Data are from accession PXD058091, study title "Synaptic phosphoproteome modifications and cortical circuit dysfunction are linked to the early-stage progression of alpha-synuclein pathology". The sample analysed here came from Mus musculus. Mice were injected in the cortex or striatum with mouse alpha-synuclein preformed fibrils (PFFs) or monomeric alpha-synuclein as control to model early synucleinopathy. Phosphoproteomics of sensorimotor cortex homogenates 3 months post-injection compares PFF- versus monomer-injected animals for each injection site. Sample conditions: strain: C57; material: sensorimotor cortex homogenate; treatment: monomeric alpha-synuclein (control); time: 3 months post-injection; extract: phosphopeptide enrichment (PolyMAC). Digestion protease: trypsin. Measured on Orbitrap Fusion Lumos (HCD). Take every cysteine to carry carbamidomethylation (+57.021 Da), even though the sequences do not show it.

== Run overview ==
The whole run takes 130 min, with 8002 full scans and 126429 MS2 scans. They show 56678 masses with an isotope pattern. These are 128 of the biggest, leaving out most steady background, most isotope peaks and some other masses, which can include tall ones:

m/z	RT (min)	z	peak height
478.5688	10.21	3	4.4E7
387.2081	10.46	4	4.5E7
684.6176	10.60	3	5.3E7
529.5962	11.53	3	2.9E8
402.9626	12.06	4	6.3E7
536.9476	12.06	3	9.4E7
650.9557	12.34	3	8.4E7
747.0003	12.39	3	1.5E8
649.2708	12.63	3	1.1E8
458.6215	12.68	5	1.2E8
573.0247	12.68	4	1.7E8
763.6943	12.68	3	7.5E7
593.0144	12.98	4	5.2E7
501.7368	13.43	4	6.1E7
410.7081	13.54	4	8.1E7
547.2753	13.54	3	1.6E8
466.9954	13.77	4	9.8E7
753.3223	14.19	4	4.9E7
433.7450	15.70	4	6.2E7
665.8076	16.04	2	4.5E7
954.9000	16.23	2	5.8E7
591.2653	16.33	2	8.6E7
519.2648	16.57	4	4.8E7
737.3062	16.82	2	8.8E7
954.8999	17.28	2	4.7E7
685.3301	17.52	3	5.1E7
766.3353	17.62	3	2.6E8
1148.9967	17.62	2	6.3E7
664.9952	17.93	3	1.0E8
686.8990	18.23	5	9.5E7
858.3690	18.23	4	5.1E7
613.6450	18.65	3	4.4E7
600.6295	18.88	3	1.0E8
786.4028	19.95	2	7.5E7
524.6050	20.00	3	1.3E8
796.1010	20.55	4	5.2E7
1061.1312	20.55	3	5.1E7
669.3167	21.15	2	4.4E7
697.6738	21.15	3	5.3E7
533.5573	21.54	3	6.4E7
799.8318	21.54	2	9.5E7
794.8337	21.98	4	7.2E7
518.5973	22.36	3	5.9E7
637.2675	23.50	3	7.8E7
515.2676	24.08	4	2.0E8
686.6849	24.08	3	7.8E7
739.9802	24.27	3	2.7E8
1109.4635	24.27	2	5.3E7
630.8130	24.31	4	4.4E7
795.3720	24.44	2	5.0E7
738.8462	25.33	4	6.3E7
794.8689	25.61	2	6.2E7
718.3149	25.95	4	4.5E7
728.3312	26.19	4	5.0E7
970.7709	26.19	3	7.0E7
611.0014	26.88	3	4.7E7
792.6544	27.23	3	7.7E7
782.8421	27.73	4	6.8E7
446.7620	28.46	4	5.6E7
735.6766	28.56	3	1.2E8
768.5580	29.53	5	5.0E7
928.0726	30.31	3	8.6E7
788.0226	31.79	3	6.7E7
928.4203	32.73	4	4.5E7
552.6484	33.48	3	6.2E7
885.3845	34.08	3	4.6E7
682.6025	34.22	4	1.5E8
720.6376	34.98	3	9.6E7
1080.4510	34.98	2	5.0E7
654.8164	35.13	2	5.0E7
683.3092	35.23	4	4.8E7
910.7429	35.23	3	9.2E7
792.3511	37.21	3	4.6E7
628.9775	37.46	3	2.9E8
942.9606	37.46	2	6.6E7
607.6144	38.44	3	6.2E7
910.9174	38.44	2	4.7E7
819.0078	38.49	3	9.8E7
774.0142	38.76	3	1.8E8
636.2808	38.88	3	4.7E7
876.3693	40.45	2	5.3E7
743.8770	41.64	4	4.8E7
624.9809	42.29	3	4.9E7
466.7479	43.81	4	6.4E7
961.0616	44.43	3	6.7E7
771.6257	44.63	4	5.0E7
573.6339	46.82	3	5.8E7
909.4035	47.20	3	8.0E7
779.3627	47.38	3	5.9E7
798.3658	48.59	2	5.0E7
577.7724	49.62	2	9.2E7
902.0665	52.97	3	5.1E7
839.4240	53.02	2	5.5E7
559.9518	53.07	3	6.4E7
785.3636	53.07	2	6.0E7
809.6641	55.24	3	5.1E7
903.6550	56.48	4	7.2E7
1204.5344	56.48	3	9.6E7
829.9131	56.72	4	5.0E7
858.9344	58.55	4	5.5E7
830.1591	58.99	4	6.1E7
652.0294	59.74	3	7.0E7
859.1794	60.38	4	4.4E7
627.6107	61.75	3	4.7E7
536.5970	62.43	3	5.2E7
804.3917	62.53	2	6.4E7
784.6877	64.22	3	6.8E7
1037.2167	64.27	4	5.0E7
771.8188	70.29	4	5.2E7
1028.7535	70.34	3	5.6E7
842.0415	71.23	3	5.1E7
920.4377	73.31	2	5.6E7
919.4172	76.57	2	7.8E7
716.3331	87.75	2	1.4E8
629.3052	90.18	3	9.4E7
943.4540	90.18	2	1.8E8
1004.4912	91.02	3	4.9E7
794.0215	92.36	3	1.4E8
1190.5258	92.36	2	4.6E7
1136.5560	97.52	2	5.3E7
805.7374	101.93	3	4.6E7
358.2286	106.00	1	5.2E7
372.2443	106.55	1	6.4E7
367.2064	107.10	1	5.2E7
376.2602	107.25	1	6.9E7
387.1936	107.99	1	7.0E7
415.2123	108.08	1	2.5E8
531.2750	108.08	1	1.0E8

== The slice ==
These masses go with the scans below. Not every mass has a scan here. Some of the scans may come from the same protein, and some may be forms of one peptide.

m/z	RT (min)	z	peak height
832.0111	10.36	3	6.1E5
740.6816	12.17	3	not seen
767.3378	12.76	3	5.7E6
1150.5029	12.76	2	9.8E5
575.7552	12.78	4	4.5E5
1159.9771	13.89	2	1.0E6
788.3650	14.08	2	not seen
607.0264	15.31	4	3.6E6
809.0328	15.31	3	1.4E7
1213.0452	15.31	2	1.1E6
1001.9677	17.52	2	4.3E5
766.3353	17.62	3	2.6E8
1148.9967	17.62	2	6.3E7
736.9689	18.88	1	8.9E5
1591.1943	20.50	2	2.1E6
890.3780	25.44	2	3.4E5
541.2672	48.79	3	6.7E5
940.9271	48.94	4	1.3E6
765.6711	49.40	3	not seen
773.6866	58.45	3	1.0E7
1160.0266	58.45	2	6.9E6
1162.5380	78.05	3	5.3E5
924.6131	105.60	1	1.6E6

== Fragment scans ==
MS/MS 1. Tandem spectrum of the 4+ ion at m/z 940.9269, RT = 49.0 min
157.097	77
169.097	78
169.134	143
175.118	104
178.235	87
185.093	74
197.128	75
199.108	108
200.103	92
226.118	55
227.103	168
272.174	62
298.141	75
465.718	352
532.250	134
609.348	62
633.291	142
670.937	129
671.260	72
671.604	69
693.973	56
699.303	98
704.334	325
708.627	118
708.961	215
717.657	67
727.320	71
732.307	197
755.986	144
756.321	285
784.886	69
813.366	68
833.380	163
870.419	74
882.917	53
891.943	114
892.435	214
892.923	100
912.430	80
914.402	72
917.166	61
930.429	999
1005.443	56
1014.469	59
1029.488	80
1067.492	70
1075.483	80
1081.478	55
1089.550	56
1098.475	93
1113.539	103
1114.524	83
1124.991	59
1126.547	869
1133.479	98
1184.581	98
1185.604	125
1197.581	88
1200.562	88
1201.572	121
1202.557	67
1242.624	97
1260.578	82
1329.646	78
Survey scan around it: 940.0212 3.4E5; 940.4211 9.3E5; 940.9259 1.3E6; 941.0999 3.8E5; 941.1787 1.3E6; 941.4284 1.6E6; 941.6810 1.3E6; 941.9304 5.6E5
Assignments:
| m/z | ion |
|---|---|
| 157.10 | a2 |
| 169.10 | int AP |
| 169.13 | int PV-CO |
| 175.12 | y1 |
| 185.09 | b2 |
| 197.13 | int PV |
| 199.11 | int PE-CO |
| 200.10 | int AQ |
| 226.12 | int PQ |
| 227.10 | int PE |
| 298.14 | int APE |
| 465.72 | y10++ |
| 532.25 | y6 |
| 633.29 | y7 |
| 670.94 | b19+++ |
| 699.30 | b8-H3PO4 |
| 704.33 | y8 |
| 708.63 | b20+++ |
| 708.96 | b20+++ isotope |
| 732.31 | b21+++ |
| 755.99 | b22+++ |
| 756.32 | b22+++ isotope |
| 833.38 | y9 |
| 912.43 | y10-H2O |
| 930.43 | y10 |
| 1029.49 | y11 |
| 1126.55 | y12 |
| 1133.48 | b22++ |
| 1197.58 | y13 |
Peptide candidates: {"SPSSS[+79.9663]PSSSAPEPQHSEHNLAAVAQAPVPEATGGAGDR": "35%", "SPSSSPS[+79.9663]SSAPEPQHSEHNLAAVAQAPVPEATGGAGDR": "10%", "SPSSSPSSS[+79.9663]APEPQHSEHNLAAVAQAPVPEATGGAGDR": "10%", "SPSS[+79.9663]SPSSSAPEPQHSEHNLAAVAQAPVPEATGGAGDR": "10%", "anything else": "35%"}
Too few site-determining ions to place the modification firmly.
Source protein: Rho family-interacting cell polarization regulator 1 (Ripor1, Q68FE6), if the peptide is right

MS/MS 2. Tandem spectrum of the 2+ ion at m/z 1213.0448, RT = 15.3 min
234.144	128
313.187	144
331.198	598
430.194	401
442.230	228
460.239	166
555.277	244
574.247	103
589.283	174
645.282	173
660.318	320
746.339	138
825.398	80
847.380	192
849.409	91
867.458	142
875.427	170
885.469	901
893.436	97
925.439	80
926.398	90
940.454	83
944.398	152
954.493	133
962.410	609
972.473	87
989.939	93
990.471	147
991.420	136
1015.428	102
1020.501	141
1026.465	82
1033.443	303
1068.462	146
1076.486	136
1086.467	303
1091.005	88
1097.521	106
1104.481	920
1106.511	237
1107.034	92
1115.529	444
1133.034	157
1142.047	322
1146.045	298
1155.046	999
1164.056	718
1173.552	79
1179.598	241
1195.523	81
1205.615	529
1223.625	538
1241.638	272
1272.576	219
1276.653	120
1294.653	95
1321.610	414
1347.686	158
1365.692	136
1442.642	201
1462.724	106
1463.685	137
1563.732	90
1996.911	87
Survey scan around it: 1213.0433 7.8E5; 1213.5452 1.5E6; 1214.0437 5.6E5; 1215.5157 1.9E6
Assignments:
| m/z | ion |
|---|---|
| 234.14 | y2 |
| 313.19 | y3-H2O |
| 331.20 | y3 |
| 430.19 | b4 |
| 442.23 | y4-H2O |
| 460.24 | y4 |
| 555.28 | int PKAEE |
| 574.25 | b6 |
| 589.28 | y5 |
| 645.28 | b7 |
| 660.32 | y6 |
| 746.34 | b8 |
| 847.38 | b9 |
| 867.46 | y8-H2O |
| 885.47 | y8 |
| 944.40 | b10-H2O |
| 954.49 | y9-H3PO4 |
| 962.41 | b10 |
| 989.94 | y20-NH3++ |
| 1015.43 | b11-H2O |
| 1033.44 | b11 |
| 1076.49 | a12 |
| 1086.47 | b12-H2O |
| 1091.01 | b23-H3PO4++ |
| 1104.48 | b12 |
| 1164.06 | p-H3PO4++ |
| 1223.63 | y12-H3PO4 |
| 1272.58 | b14 |
| 1294.65 | y13-H3PO4 |
| 1321.61 | y12 |
| 1365.69 | y14-H3PO4 |
| 1442.64 | b16-H3PO4 |
| 1463.69 | y14 |
| 1996.91 | b21-H3PO4 |
Peptide candidates: {"KEGDGSATTDAAPATS[+79.9663]PKAEEPSK": "98%"}
Source protein: Neuromodulin (Gap43, P06837)

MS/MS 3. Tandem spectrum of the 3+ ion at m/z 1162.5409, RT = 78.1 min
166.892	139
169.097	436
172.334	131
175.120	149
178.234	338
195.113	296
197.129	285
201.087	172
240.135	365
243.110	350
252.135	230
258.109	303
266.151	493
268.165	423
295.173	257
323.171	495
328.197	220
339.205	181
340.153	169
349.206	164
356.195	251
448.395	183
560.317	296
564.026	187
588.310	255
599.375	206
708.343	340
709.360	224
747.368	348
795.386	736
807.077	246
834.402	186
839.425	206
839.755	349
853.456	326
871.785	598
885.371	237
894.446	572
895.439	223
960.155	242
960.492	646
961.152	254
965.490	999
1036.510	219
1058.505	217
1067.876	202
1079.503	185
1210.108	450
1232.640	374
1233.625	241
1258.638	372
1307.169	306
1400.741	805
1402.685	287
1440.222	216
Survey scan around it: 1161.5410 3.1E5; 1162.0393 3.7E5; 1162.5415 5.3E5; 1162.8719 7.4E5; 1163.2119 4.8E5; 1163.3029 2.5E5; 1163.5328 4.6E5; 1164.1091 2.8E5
Assignments:
| m/z | ion |
|---|---|
| 240.14 | int PAA |
| 243.11 | b3 |
| 268.17 | int APV |
| 328.20 | a4 |
| 339.21 | int AAPV |
| 349.21 | y3 |
| 356.20 | b4 |
| 708.34 | y7 |
| 747.37 | b7 |
| 795.39 | y8 |
| 834.40 | b8 |
| 894.45 | y9 |
| 965.49 | y10 |
| 1232.64 | y13 |
| 1400.74 | y15 |
Peptide candidates: {"AGNLYDISEDNS[+79.9663]LQELDQPAAPVAVSSNASTTK": "80%", "AGNLYDIS[+79.9663]EDNSLQELDQPAAPVAVSSNASTTK": "10%", "anything else": "10%"}
Too few site-determining ions to place the modification firmly.
Source protein: Glutamate receptor ionotropic, NMDA 2B (Grin2b, Q01097)

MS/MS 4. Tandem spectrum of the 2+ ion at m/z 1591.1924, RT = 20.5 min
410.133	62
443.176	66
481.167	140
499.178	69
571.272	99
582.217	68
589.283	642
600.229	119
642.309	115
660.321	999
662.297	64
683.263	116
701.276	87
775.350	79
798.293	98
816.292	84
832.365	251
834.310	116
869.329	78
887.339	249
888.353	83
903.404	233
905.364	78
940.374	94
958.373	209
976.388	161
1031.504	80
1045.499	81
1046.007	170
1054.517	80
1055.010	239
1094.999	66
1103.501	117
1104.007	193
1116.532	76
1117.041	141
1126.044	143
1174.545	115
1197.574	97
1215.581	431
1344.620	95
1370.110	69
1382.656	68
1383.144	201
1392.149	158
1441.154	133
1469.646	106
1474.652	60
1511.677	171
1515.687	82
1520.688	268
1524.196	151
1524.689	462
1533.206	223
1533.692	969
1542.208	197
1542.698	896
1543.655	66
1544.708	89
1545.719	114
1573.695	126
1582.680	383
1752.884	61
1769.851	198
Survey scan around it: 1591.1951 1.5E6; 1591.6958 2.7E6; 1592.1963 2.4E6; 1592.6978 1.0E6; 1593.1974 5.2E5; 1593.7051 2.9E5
Assignments:
| m/z | ion |
|---|---|
| 443.18 | int EEPS |
| 499.18 | b6-H2O |
| 571.27 | y5-H2O |
| 589.28 | y5 |
| 600.23 | b7-H2O |
| 642.31 | y6-H2O |
| 660.32 | y6 |
| 701.28 | b8-H2O |
| 775.35 | y7 |
| 816.29 | b9-H2O |
| 832.37 | y8 |
| 834.31 | b9 |
| 887.34 | b10-H2O |
| 903.40 | y9 |
| 905.36 | b10 |
| 958.37 | b11-H2O |
| 976.39 | b11 |
| 1031.50 | y10 |
| 1054.52 | y21-H3PO4++ |
| 1095.00 | y21-NH3++ |
| 1103.50 | y21++ |
| 1104.01 | y21++ isotope |
| 1174.55 | y23++ |
| 1197.57 | y12-H2O |
| 1215.58 | y12 |
| 1344.62 | y13 |
| 1542.21 | p-H3PO4++ |
| 1544.71 | y15 |
| 1545.72 | y15 isotope |
| 1582.68 | p-NH3++ |
| 1769.85 | y17 |
Peptide candidates: {"EGDGSATTDAAPATS[+79.9663]PKAEEPSKAGDAPSEEK": "75%", "EGDGSATTDAAPAT[+79.9663]SPKAEEPSKAGDAPSEEK": "15%"}
Too few site-determining ions to place the modification firmly.
Source protein: Neuromodulin (Gap43, P06837)

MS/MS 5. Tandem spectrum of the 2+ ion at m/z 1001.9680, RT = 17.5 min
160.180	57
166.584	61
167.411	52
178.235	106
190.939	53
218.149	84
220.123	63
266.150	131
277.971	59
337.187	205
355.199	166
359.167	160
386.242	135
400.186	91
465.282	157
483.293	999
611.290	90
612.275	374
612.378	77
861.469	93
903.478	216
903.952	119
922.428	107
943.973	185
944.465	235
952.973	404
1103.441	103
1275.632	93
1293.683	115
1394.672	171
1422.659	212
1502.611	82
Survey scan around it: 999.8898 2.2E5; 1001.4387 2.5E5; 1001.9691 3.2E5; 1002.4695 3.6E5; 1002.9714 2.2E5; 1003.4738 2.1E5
Assignments:
| m/z | ion |
|---|---|
| 218.15 | y2 |
| 266.15 | int PPA |
| 337.19 | int PPAA |
| 386.24 | y4 |
| 400.19 | int NTPS |
| 483.29 | y5 |
| 612.28 | b6-H3PO4 |
| 922.43 | b9-H3PO4 |
| 944.47 | y18++ |
| 952.97 | p-H3PO4++ |
| 1103.44 | b10-H2O |
| 1293.68 | y13 |
| 1422.66 | b14-H3PO4 |
| 1502.61 | b14-H2O |
Peptide candidates: {"N[+0.9840]S[+79.9663]RPSSPVNTPSSQPPAAK": "85%", "anything else": "15%"}
Source protein: Protein enabled homolog (Enah, Q03173)

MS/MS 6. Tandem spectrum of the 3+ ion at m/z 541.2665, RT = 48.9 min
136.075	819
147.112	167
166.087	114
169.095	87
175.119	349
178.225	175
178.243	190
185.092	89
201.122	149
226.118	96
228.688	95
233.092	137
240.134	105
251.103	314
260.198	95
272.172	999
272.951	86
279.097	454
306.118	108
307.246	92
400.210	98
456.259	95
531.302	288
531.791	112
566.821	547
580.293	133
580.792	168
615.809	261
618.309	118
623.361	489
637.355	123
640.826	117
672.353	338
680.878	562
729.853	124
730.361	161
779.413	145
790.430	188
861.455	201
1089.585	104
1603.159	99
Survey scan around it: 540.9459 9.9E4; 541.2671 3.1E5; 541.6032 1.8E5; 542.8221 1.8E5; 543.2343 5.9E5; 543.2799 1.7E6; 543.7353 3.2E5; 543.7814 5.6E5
Assignments:
| m/z | ion |
|---|---|
| 136.08 | imm. Y |
| 175.12 | y1 |
| 251.10 | a2 |
| 272.17 | y2 |
| 279.10 | b2 |
| 531.30 | y10-H3PO4++ |
| 566.82 | y11-H3PO4++ |
| 580.29 | y10++ |
| 580.79 | y10++ isotope |
| 615.81 | y11++ |
| 623.36 | y12-H3PO4++ |
| 672.35 | y12++ |
| 680.88 | y13-H3PO4++ |
Peptide candidates: {"YDLASHLGIRGS[+79.9663]PR": "75%", "YDLAS[+79.9663]HLGIRGSPR": "15%"}
Too few site-determining ions to place the modification firmly.
Source protein: Microtubule cross-linking factor 3 (Mtcl3, Q6NZL0)

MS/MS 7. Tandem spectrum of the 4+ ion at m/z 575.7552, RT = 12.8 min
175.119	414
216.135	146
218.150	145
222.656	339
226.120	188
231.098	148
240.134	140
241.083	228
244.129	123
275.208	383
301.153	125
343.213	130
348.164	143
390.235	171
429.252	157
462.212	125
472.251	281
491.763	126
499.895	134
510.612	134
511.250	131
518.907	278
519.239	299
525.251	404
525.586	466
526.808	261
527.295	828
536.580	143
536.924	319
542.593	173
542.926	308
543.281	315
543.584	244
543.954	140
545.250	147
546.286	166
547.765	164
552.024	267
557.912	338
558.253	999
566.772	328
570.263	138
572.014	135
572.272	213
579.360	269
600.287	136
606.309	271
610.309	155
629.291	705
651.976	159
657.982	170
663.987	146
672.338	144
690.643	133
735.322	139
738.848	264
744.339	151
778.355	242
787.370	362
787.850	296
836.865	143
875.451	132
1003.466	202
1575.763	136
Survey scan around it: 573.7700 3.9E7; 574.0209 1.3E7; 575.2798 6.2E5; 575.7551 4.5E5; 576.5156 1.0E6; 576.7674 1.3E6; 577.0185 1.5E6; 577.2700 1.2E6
Assignments:
| m/z | ion |
|---|---|
| 218.15 | y2 |
| 240.13 | int AAP |
| 244.13 | y5-H2O++ |
| 557.91 | y16+++ |
| 558.25 | b6 |
| 600.29 | b12++ |
| 606.31 | y6 |
| 629.29 | b7 |
| 735.32 | y14-H2O++ |
| 738.85 | y15-H3PO4++ |
| 787.37 | y16-H3PO4++ |
| 1003.47 | y11-H3PO4 |
Peptide candidates: {"KGEGDAAPSEEKAGS[+79.9663]AETESAAK": "55%", "KGEGDAAPS[+79.9663]EEKAGSAETESAAK": "15%", "KGEGDAAPSEEKAGSAETES[+79.9663]AAK": "10%", "KGEGDAAPSEEKAGSAET[+79.9663]ESAAK": "5%"}
Too few site-determining ions to place the modification firmly.
Source protein: Neuromodulin (Gap43, P06837)

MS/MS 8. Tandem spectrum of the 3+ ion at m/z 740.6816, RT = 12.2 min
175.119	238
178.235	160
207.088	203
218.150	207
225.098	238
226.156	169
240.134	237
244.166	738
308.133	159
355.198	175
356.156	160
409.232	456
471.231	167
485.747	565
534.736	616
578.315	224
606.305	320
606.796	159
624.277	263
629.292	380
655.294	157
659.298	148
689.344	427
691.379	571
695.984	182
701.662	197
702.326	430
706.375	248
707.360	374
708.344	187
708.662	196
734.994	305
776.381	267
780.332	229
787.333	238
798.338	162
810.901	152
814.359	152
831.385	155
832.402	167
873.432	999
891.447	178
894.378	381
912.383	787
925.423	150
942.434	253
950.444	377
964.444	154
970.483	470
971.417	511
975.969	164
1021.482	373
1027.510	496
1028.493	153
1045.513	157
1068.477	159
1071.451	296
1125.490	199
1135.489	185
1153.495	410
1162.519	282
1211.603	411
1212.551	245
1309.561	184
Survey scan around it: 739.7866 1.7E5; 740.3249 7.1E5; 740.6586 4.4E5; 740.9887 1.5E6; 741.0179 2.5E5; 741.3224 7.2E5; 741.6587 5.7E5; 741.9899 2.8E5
Assignments:
| m/z | ion |
|---|---|
| 218.15 | y2 |
| 606.31 | y6 |
| 629.29 | b7 |
| 708.34 | b8-H2O |
| 734.99 | p-NH3+++ |
| 942.43 | b10 |
| 950.44 | y10 |
| 1021.48 | y11 |
| 1071.45 | b11 |
Peptide candidates: {"KGEGDAAPSEEKAGSAETESAAK": "90%"}
Source protein: Neuromodulin (Gap43, P06837)

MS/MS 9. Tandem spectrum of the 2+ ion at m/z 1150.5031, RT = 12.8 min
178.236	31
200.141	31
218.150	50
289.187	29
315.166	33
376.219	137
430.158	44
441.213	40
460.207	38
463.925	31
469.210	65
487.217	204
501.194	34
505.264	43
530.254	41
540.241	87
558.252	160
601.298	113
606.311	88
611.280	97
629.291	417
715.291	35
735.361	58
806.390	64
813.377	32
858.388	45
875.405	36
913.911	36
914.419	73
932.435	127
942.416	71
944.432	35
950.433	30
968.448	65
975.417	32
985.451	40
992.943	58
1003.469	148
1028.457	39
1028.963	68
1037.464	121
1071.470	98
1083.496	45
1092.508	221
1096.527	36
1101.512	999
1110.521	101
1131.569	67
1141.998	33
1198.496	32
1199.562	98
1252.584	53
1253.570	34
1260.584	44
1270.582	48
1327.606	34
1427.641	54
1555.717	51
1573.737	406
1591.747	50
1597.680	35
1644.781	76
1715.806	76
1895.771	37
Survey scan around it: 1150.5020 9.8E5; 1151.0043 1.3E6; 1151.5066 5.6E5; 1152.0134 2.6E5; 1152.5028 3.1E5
Against scan 8, the neutral mass is about 79.97 Da heavier. Shared peaks include that scan's b7, b10, b11, y2 and y6.
Assignments:
| m/z | ion |
|---|---|
| 200.14 | y2-H2O |
| 218.15 | y2 |
| 289.19 | y3 |
| 315.17 | b3 |
| 376.22 | y4 |
| 469.21 | b5-H2O |
| 487.22 | b5 |
| 505.26 | y5 |
| 540.24 | b6-H2O |
| 558.25 | b6 |
| 601.30 | a7 |
| 606.31 | y6 |
| 611.28 | b7-H2O |
| 629.29 | b7 |
| 735.36 | y7 |
| 806.39 | y8 |
| 813.38 | b9 |
| 875.41 | y9-H3PO4 |
| 913.91 | b19-H3PO4++ |
| 914.42 | a10 |
| 932.44 | y10-H3PO4 |
| 942.42 | b10 |
| 944.43 | y20-H3PO4++ |
| 992.94 | b21-H3PO4++ |
| 1003.47 | y11-H3PO4 |
| 1028.46 | b22-H3PO4++ |
| 1028.96 | b22-H3PO4++ isotope |
| 1037.46 | y22-H3PO4++ |
| 1071.47 | b11 |
| 1101.51 | p-H3PO4++ |
| 1131.57 | y12-H3PO4 |
| 1142.00 | p-NH3++ |
| 1199.56 | b12 |
| 1252.58 | b13-H2O |
| 1253.57 | b13-NH3 |
| 1270.58 | b13 |
| 1327.61 | b14 |
| 1573.74 | y16-H3PO4 |
| 1644.78 | y17-H3PO4 |
| 1715.81 | y18-H3PO4 |
Peptide candidates: {"KGEGDAAPSEEKAGS[+79.9663]AETESAAK": "99%"}
Source protein: Neuromodulin (Gap43, P06837)

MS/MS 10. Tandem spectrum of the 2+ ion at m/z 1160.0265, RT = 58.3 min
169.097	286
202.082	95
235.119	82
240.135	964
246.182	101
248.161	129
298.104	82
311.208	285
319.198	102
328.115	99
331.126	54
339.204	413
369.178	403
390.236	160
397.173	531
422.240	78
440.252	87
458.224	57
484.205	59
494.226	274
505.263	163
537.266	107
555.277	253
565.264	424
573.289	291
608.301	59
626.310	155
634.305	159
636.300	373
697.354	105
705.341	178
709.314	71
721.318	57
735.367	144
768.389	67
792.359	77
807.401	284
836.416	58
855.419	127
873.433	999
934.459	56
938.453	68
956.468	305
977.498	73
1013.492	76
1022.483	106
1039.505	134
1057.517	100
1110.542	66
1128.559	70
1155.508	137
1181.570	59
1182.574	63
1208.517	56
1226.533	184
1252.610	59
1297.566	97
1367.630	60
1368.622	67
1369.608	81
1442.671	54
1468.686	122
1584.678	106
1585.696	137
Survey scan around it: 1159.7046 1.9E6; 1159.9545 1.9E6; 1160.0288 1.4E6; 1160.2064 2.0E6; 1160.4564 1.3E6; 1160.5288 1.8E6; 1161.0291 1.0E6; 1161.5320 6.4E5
Assignments:
| m/z | ion |
|---|---|
| 169.10 | int PA |
| 240.14 | int PAA |
| 248.16 | y2 |
| 298.10 | b3 |
| 319.20 | y3 |
| 339.20 | int VPAA |
| 369.18 | a4 |
| 390.24 | y4 |
| 397.17 | b4 |
| 440.25 | int PAAVT |
| 484.21 | int PAAED |
| 494.23 | b5 |
| 505.26 | y5 |
| 537.27 | a6 |
| 555.28 | int PAAVTD |
| 565.26 | b6 |
| 608.30 | a7 |
| 634.31 | y6 |
| 636.30 | b7 |
| 705.34 | y7 |
| 735.37 | b8 |
| 836.42 | b9 |
| 855.42 | y9-H2O |
| 873.43 | y9 |
| 956.47 | y10-H3PO4 |
| 1022.48 | b11 |
| 1057.52 | y11-H3PO4 |
| 1128.56 | y12-H3PO4 |
| 1208.52 | y12-H2O |
| 1226.53 | y12 |
| 1297.57 | y13 |
| 1584.68 | y16 |
Peptide candidates: {"[-17.0265]-QADVPAAVTDAAATT[+79.9663]PAAEDAATK": "98%"}
Source protein: Neuromodulin (Gap43, P06837)

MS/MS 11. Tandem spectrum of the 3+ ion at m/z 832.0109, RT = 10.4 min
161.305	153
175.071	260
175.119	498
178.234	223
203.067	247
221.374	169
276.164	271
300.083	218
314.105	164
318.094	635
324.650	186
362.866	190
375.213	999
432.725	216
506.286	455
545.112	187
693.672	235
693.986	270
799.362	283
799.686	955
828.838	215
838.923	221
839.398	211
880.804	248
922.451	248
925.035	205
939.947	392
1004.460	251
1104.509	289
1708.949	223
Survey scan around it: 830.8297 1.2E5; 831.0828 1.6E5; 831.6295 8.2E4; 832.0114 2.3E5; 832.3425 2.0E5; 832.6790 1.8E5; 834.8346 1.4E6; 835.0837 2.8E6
Assignments:
| m/z | ion |
|---|---|
| 175.07 | a2 |
| 175.12 | y1 |
| 203.07 | b2 |
| 300.08 | b3-H2O |
| 318.09 | b3 |
| 375.21 | y6++ |
| 432.73 | y7++ |
| 506.29 | y4 |
| 939.95 | y17-H3PO4++ |
| 1004.46 | y18-H3PO4++ |
Peptide candidates: {"DSDAESDAGKKES[+79.9663]DDDSRPPHR": "75%", "DSDAES[+79.9663]DAGKKESDDDSRPPHR": "15%"}
Too few site-determining ions to place the modification firmly.
Source protein: Microtubule cross-linking factor 3 (Mtcl3, Q6NZL0)

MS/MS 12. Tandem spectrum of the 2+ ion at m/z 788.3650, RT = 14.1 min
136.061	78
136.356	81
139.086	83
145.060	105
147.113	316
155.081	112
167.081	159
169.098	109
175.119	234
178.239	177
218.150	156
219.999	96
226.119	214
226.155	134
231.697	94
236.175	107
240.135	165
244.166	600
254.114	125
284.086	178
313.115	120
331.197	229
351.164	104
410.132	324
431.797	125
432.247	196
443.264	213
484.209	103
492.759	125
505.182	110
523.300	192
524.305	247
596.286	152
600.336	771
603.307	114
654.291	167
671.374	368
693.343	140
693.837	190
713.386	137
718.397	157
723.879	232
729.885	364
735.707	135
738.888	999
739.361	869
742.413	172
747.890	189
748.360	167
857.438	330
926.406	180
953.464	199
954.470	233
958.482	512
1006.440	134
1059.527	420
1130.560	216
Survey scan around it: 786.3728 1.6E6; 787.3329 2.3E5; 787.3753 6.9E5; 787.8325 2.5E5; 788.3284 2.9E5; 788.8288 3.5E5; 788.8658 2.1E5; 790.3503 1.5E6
Assignments:
| m/z | ion |
|---|---|
| 147.11 | y1 |
| 226.16 | y2-H2O |
| 240.14 | int AAP |
| 244.17 | y2 |
| 284.09 | b3-H2O |
| 331.20 | y3 |
| 432.25 | y4 |
| 600.34 | y6 |
| 671.37 | y7 |
| 742.41 | y8 |
| 857.44 | y9 |
| 958.48 | y10 |
| 1059.53 | y11 |
| 1130.56 | y12 |
Peptide candidates: {"EGDGSATTDAAPATSPK": "99%"}
Source protein: Neuromodulin (Gap43, P06837)

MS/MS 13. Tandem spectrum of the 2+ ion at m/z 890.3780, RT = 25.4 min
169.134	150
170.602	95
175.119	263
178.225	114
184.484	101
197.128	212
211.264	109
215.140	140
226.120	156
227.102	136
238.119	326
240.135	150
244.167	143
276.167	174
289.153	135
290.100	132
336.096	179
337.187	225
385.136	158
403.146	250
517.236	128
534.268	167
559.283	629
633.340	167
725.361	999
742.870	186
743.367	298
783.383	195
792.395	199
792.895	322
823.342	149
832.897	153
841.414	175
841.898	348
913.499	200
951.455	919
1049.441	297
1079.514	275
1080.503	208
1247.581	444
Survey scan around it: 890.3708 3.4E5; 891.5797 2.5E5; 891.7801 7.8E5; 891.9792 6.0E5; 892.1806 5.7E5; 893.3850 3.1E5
Assignments:
| m/z | ion |
|---|---|
| 169.13 | a2 |
| 175.12 | y1 |
| 197.13 | b2 |
| 226.12 | int PAG |
| 227.10 | int PE |
| 276.17 | y2 |
| 336.10 | int PAS[+79.9663] |
| 337.19 | b4-H3PO4 |
| 559.28 | y5 |
| 633.34 | b8-H3PO4 |
| 725.36 | y7-H3PO4 |
| 823.34 | y7 |
| 951.46 | y9-H3PO4 |
| 1049.44 | y9 |
| 1079.51 | y11-H3PO4 |
Peptide candidates: {"VPAS[+79.9663]PAGAPEPS[+79.9663]PGETR": "99%"}
Source protein: Transmembrane 217, retrotransposed (Tmem271rt, A0A1Y7VLQ2)

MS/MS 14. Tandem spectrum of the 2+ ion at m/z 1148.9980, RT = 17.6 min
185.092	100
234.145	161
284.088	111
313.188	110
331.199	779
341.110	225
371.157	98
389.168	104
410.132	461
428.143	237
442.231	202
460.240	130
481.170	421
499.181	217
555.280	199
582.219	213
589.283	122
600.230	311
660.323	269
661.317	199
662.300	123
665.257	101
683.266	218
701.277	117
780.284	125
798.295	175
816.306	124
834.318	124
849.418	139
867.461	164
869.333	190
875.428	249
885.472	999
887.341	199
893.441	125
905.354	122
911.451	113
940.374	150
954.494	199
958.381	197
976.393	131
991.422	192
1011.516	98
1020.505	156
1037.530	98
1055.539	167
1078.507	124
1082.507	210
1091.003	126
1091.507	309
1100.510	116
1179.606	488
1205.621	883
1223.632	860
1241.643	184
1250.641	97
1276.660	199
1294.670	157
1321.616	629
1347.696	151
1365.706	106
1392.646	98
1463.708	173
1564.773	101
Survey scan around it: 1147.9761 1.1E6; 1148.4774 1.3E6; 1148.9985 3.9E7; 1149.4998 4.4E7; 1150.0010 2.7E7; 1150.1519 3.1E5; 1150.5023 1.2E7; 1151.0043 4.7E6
Compared with scan 2, the neutral mass is about 128.09 Da lighter. Shared peaks include scan 2's y2, y3, y4, y5, y6, y8 and y12. Shifted by that mass: that scan's b10 to 834.32 (b9 here), b11 to 905.35 (b10 here), b12 to 976.39 (b11 here).
Assignments:
| m/z | ion |
|---|---|
| 185.09 | int PS |
| 234.15 | y2 |
| 284.09 | b3-H2O |
| 313.19 | y3-H2O |
| 331.20 | y3 |
| 341.11 | b4-H2O |
| 389.17 | int ATTD |
| 428.14 | b5-H2O |
| 442.23 | y4-H2O |
| 460.24 | y4 |
| 499.18 | b6-H2O |
| 555.28 | int PKAEE |
| 589.28 | y5 |
| 600.23 | b7-H2O |
| 660.32 | y6 |
| 661.32 | y12++ |
| 701.28 | b8-H2O |
| 816.31 | b9-H2O |
| 834.32 | b9 |
| 867.46 | y8-H2O |
| 885.47 | y8 |
| 887.34 | b10-H2O |
| 905.35 | b10 |
| 954.49 | y9-H3PO4 |
| 958.38 | b11-H2O |
| 976.39 | b11 |
| 1055.54 | y10-H3PO4 |
| 1223.63 | y12-H3PO4 |
| 1294.67 | y13-H3PO4 |
| 1321.62 | y12 |
| 1365.71 | y14-H3PO4 |
| 1392.65 | y13 |
Peptide candidates: {"EGDGSATTDAAPATS[+79.9663]PKAEEPSK": "98%"}
Source protein: Neuromodulin (Gap43, P06837)

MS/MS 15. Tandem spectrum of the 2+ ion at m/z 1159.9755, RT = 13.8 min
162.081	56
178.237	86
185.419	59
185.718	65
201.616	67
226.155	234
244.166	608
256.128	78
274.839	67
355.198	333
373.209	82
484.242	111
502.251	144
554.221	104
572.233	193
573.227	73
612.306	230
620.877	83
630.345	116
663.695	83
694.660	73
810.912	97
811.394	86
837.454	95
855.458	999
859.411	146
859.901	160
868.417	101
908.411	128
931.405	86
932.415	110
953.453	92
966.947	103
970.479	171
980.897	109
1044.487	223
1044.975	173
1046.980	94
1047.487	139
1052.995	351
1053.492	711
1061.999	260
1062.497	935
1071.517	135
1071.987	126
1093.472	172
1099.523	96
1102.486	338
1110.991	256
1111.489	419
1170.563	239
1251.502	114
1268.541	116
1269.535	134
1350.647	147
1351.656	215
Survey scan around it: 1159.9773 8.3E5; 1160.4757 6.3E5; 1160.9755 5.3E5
Assignments:
| m/z | ion |
|---|---|
| 226.16 | y2-H2O |
| 244.17 | y2 |
| 256.13 | b3-H2O |
| 355.20 | y3-H2O |
| 373.21 | y3 |
| 484.24 | y4-H2O |
| 502.25 | y4 |
| 572.23 | b6-H3PO4 |
| 630.35 | y5 |
| 837.45 | y8-H2O |
| 855.46 | y8 |
| 953.45 | y9-NH3 |
| 970.48 | y9 |
| 1099.52 | y10 |
| 1110.99 | p-H3PO4++ |
| 1111.49 | p-H3PO4++ isotope |
| 1170.56 | y11 |
Peptide candidates: {"ATTDNS[+79.9663]PSS[+79.9663]KAEDGPAKEEPK": "35%", "ATTDNS[+79.9663]PS[+79.9663]SKAEDGPAKEEPK": "25%", "ATTDNSPS[+79.9663]S[+79.9663]KAEDGPAKEEPK": "10%", "ATT[+79.9663]DNSPS[+79.9663]SKAEDGPAKEEPK": "10%", "anything else": "20%"}
Too few site-determining ions to place the modification firmly.
Source protein: Neuromodulin (Gap43, P06837), if the peptide is right

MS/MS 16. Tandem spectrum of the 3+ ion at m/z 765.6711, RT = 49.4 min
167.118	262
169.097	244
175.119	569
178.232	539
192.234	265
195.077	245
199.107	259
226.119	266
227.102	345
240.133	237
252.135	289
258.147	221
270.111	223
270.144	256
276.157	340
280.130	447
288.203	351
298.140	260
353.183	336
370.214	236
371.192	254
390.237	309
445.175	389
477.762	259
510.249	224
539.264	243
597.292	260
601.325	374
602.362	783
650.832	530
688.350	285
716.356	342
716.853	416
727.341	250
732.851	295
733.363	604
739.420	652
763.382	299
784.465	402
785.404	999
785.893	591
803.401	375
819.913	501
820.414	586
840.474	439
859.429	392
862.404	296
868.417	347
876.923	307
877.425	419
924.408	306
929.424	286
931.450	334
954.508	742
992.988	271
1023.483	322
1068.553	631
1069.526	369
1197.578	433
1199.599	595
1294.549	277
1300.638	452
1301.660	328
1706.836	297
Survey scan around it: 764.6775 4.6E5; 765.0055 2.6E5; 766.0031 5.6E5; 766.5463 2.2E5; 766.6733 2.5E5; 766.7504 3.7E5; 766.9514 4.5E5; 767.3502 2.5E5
Assignments:
| m/z | ion |
|---|---|
| 175.12 | y1 |
| 270.14 | a3 |
| 280.13 | b3-H2O |
| 288.20 | y2 |
| 298.14 | b3 |
| 370.21 | y6++ |
| 371.19 | int PTAT |
| 445.18 | b4 |
| 477.76 | y8++ |
| 602.36 | y5 |
| 650.83 | y11++ |
| 739.42 | y6 |
| 819.91 | y15-H3PO4++ |
| 820.41 | y15-H3PO4++ isotope |
| 840.47 | y7 |
| 876.92 | y16-H3PO4++ |
| 877.43 | y16-H3PO4++ isotope |
| 954.51 | y8 |
| 1068.55 | y9 |
| 1199.60 | y10 |
| 1300.64 | y11 |
Peptide candidates: {"[-17.0265]-QSVM[+15.9949]NS[+79.9663]PTATMNNTHSNILR": "98%"}
Source protein: Glutamate receptor ionotropic, NMDA 2B (Grin2b, Q01097)

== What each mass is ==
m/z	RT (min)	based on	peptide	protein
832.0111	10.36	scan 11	DSDAESDAGKKES[+79.9663]DDDSRPPHR (site uncertain)	Mtcl3
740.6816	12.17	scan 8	KGEGDAAPSEEKAGSAETESAAK	Gap43
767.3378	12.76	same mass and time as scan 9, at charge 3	KGEGDAAPSEEKAGS[+79.9663]AETESAAK	Gap43
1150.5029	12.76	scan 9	KGEGDAAPSEEKAGS[+79.9663]AETESAAK	Gap43
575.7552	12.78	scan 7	KGEGDAAPSEEKAGS[+79.9663]AETESAAK (site uncertain)	Gap43
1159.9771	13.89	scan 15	ATTDNS[+79.9663]PSS[+79.9663]KAEDGPAKEEPK (only a guess)	Gap43, if the peptide is right
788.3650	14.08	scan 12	EGDGSATTDAAPATSPK	Gap43
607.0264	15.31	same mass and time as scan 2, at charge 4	KEGDGSATTDAAPATS[+79.9663]PKAEEPSK	Gap43
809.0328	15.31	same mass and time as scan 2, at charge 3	KEGDGSATTDAAPATS[+79.9663]PKAEEPSK	Gap43
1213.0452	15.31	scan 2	KEGDGSATTDAAPATS[+79.9663]PKAEEPSK	Gap43
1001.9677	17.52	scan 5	N[+0.9840]S[+79.9663]RPSSPVNTPSSQPPAAK	Enah
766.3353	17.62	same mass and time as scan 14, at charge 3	EGDGSATTDAAPATS[+79.9663]PKAEEPSK	Gap43
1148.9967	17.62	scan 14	EGDGSATTDAAPATS[+79.9663]PKAEEPSK	Gap43
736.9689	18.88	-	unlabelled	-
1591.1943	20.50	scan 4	EGDGSATTDAAPATS[+79.9663]PKAEEPSKAGDAPSEEK (site uncertain)	Gap43
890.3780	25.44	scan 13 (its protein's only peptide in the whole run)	VPAS[+79.9663]PAGAPEPS[+79.9663]PGETR	Tmem271rt (rests on one peptide)
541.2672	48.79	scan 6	YDLASHLGIRGS[+79.9663]PR (site uncertain)	Mtcl3
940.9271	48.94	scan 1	SPSSS[+79.9663]PSSSAPEPQHSEHNLAAVAQAPVPEATGGAGDR (only a guess)	Ripor1, if the peptide is right
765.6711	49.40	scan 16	[-17.0265]-QSVM[+15.9949]NS[+79.9663]PTATMNNTHSNILR	Grin2b
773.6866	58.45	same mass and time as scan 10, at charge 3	[-17.0265]-QADVPAAVTDAAATT[+79.9663]PAAEDAATK	Gap43
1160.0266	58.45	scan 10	[-17.0265]-QADVPAAVTDAAATT[+79.9663]PAAEDAATK	Gap43
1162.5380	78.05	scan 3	AGNLYDISEDNS[+79.9663]LQELDQPAAPVAVSSNASTTK (site uncertain)	Grin2b
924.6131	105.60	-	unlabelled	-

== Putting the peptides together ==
- Scans 2, 4, 7, 8, 9, 10, 12 and 14: 6 peptides of Neuromodulin (Gap43, P06837). These scans cover residues 81-136 and 158-181 of its 227 residues. Scan 15 may belong here too.
- Scans 3 and 16: 2 peptides of Glutamate receptor ionotropic, NMDA 2B (Grin2b, Q01097). These scans cover residues 881-900 and 1248-1280 of its 1482 residues.
- Scans 6 and 11: 2 peptides of Microtubule cross-linking factor 3 (Mtcl3, Q6NZL0). These scans cover residues 734-769 of its 945 residues.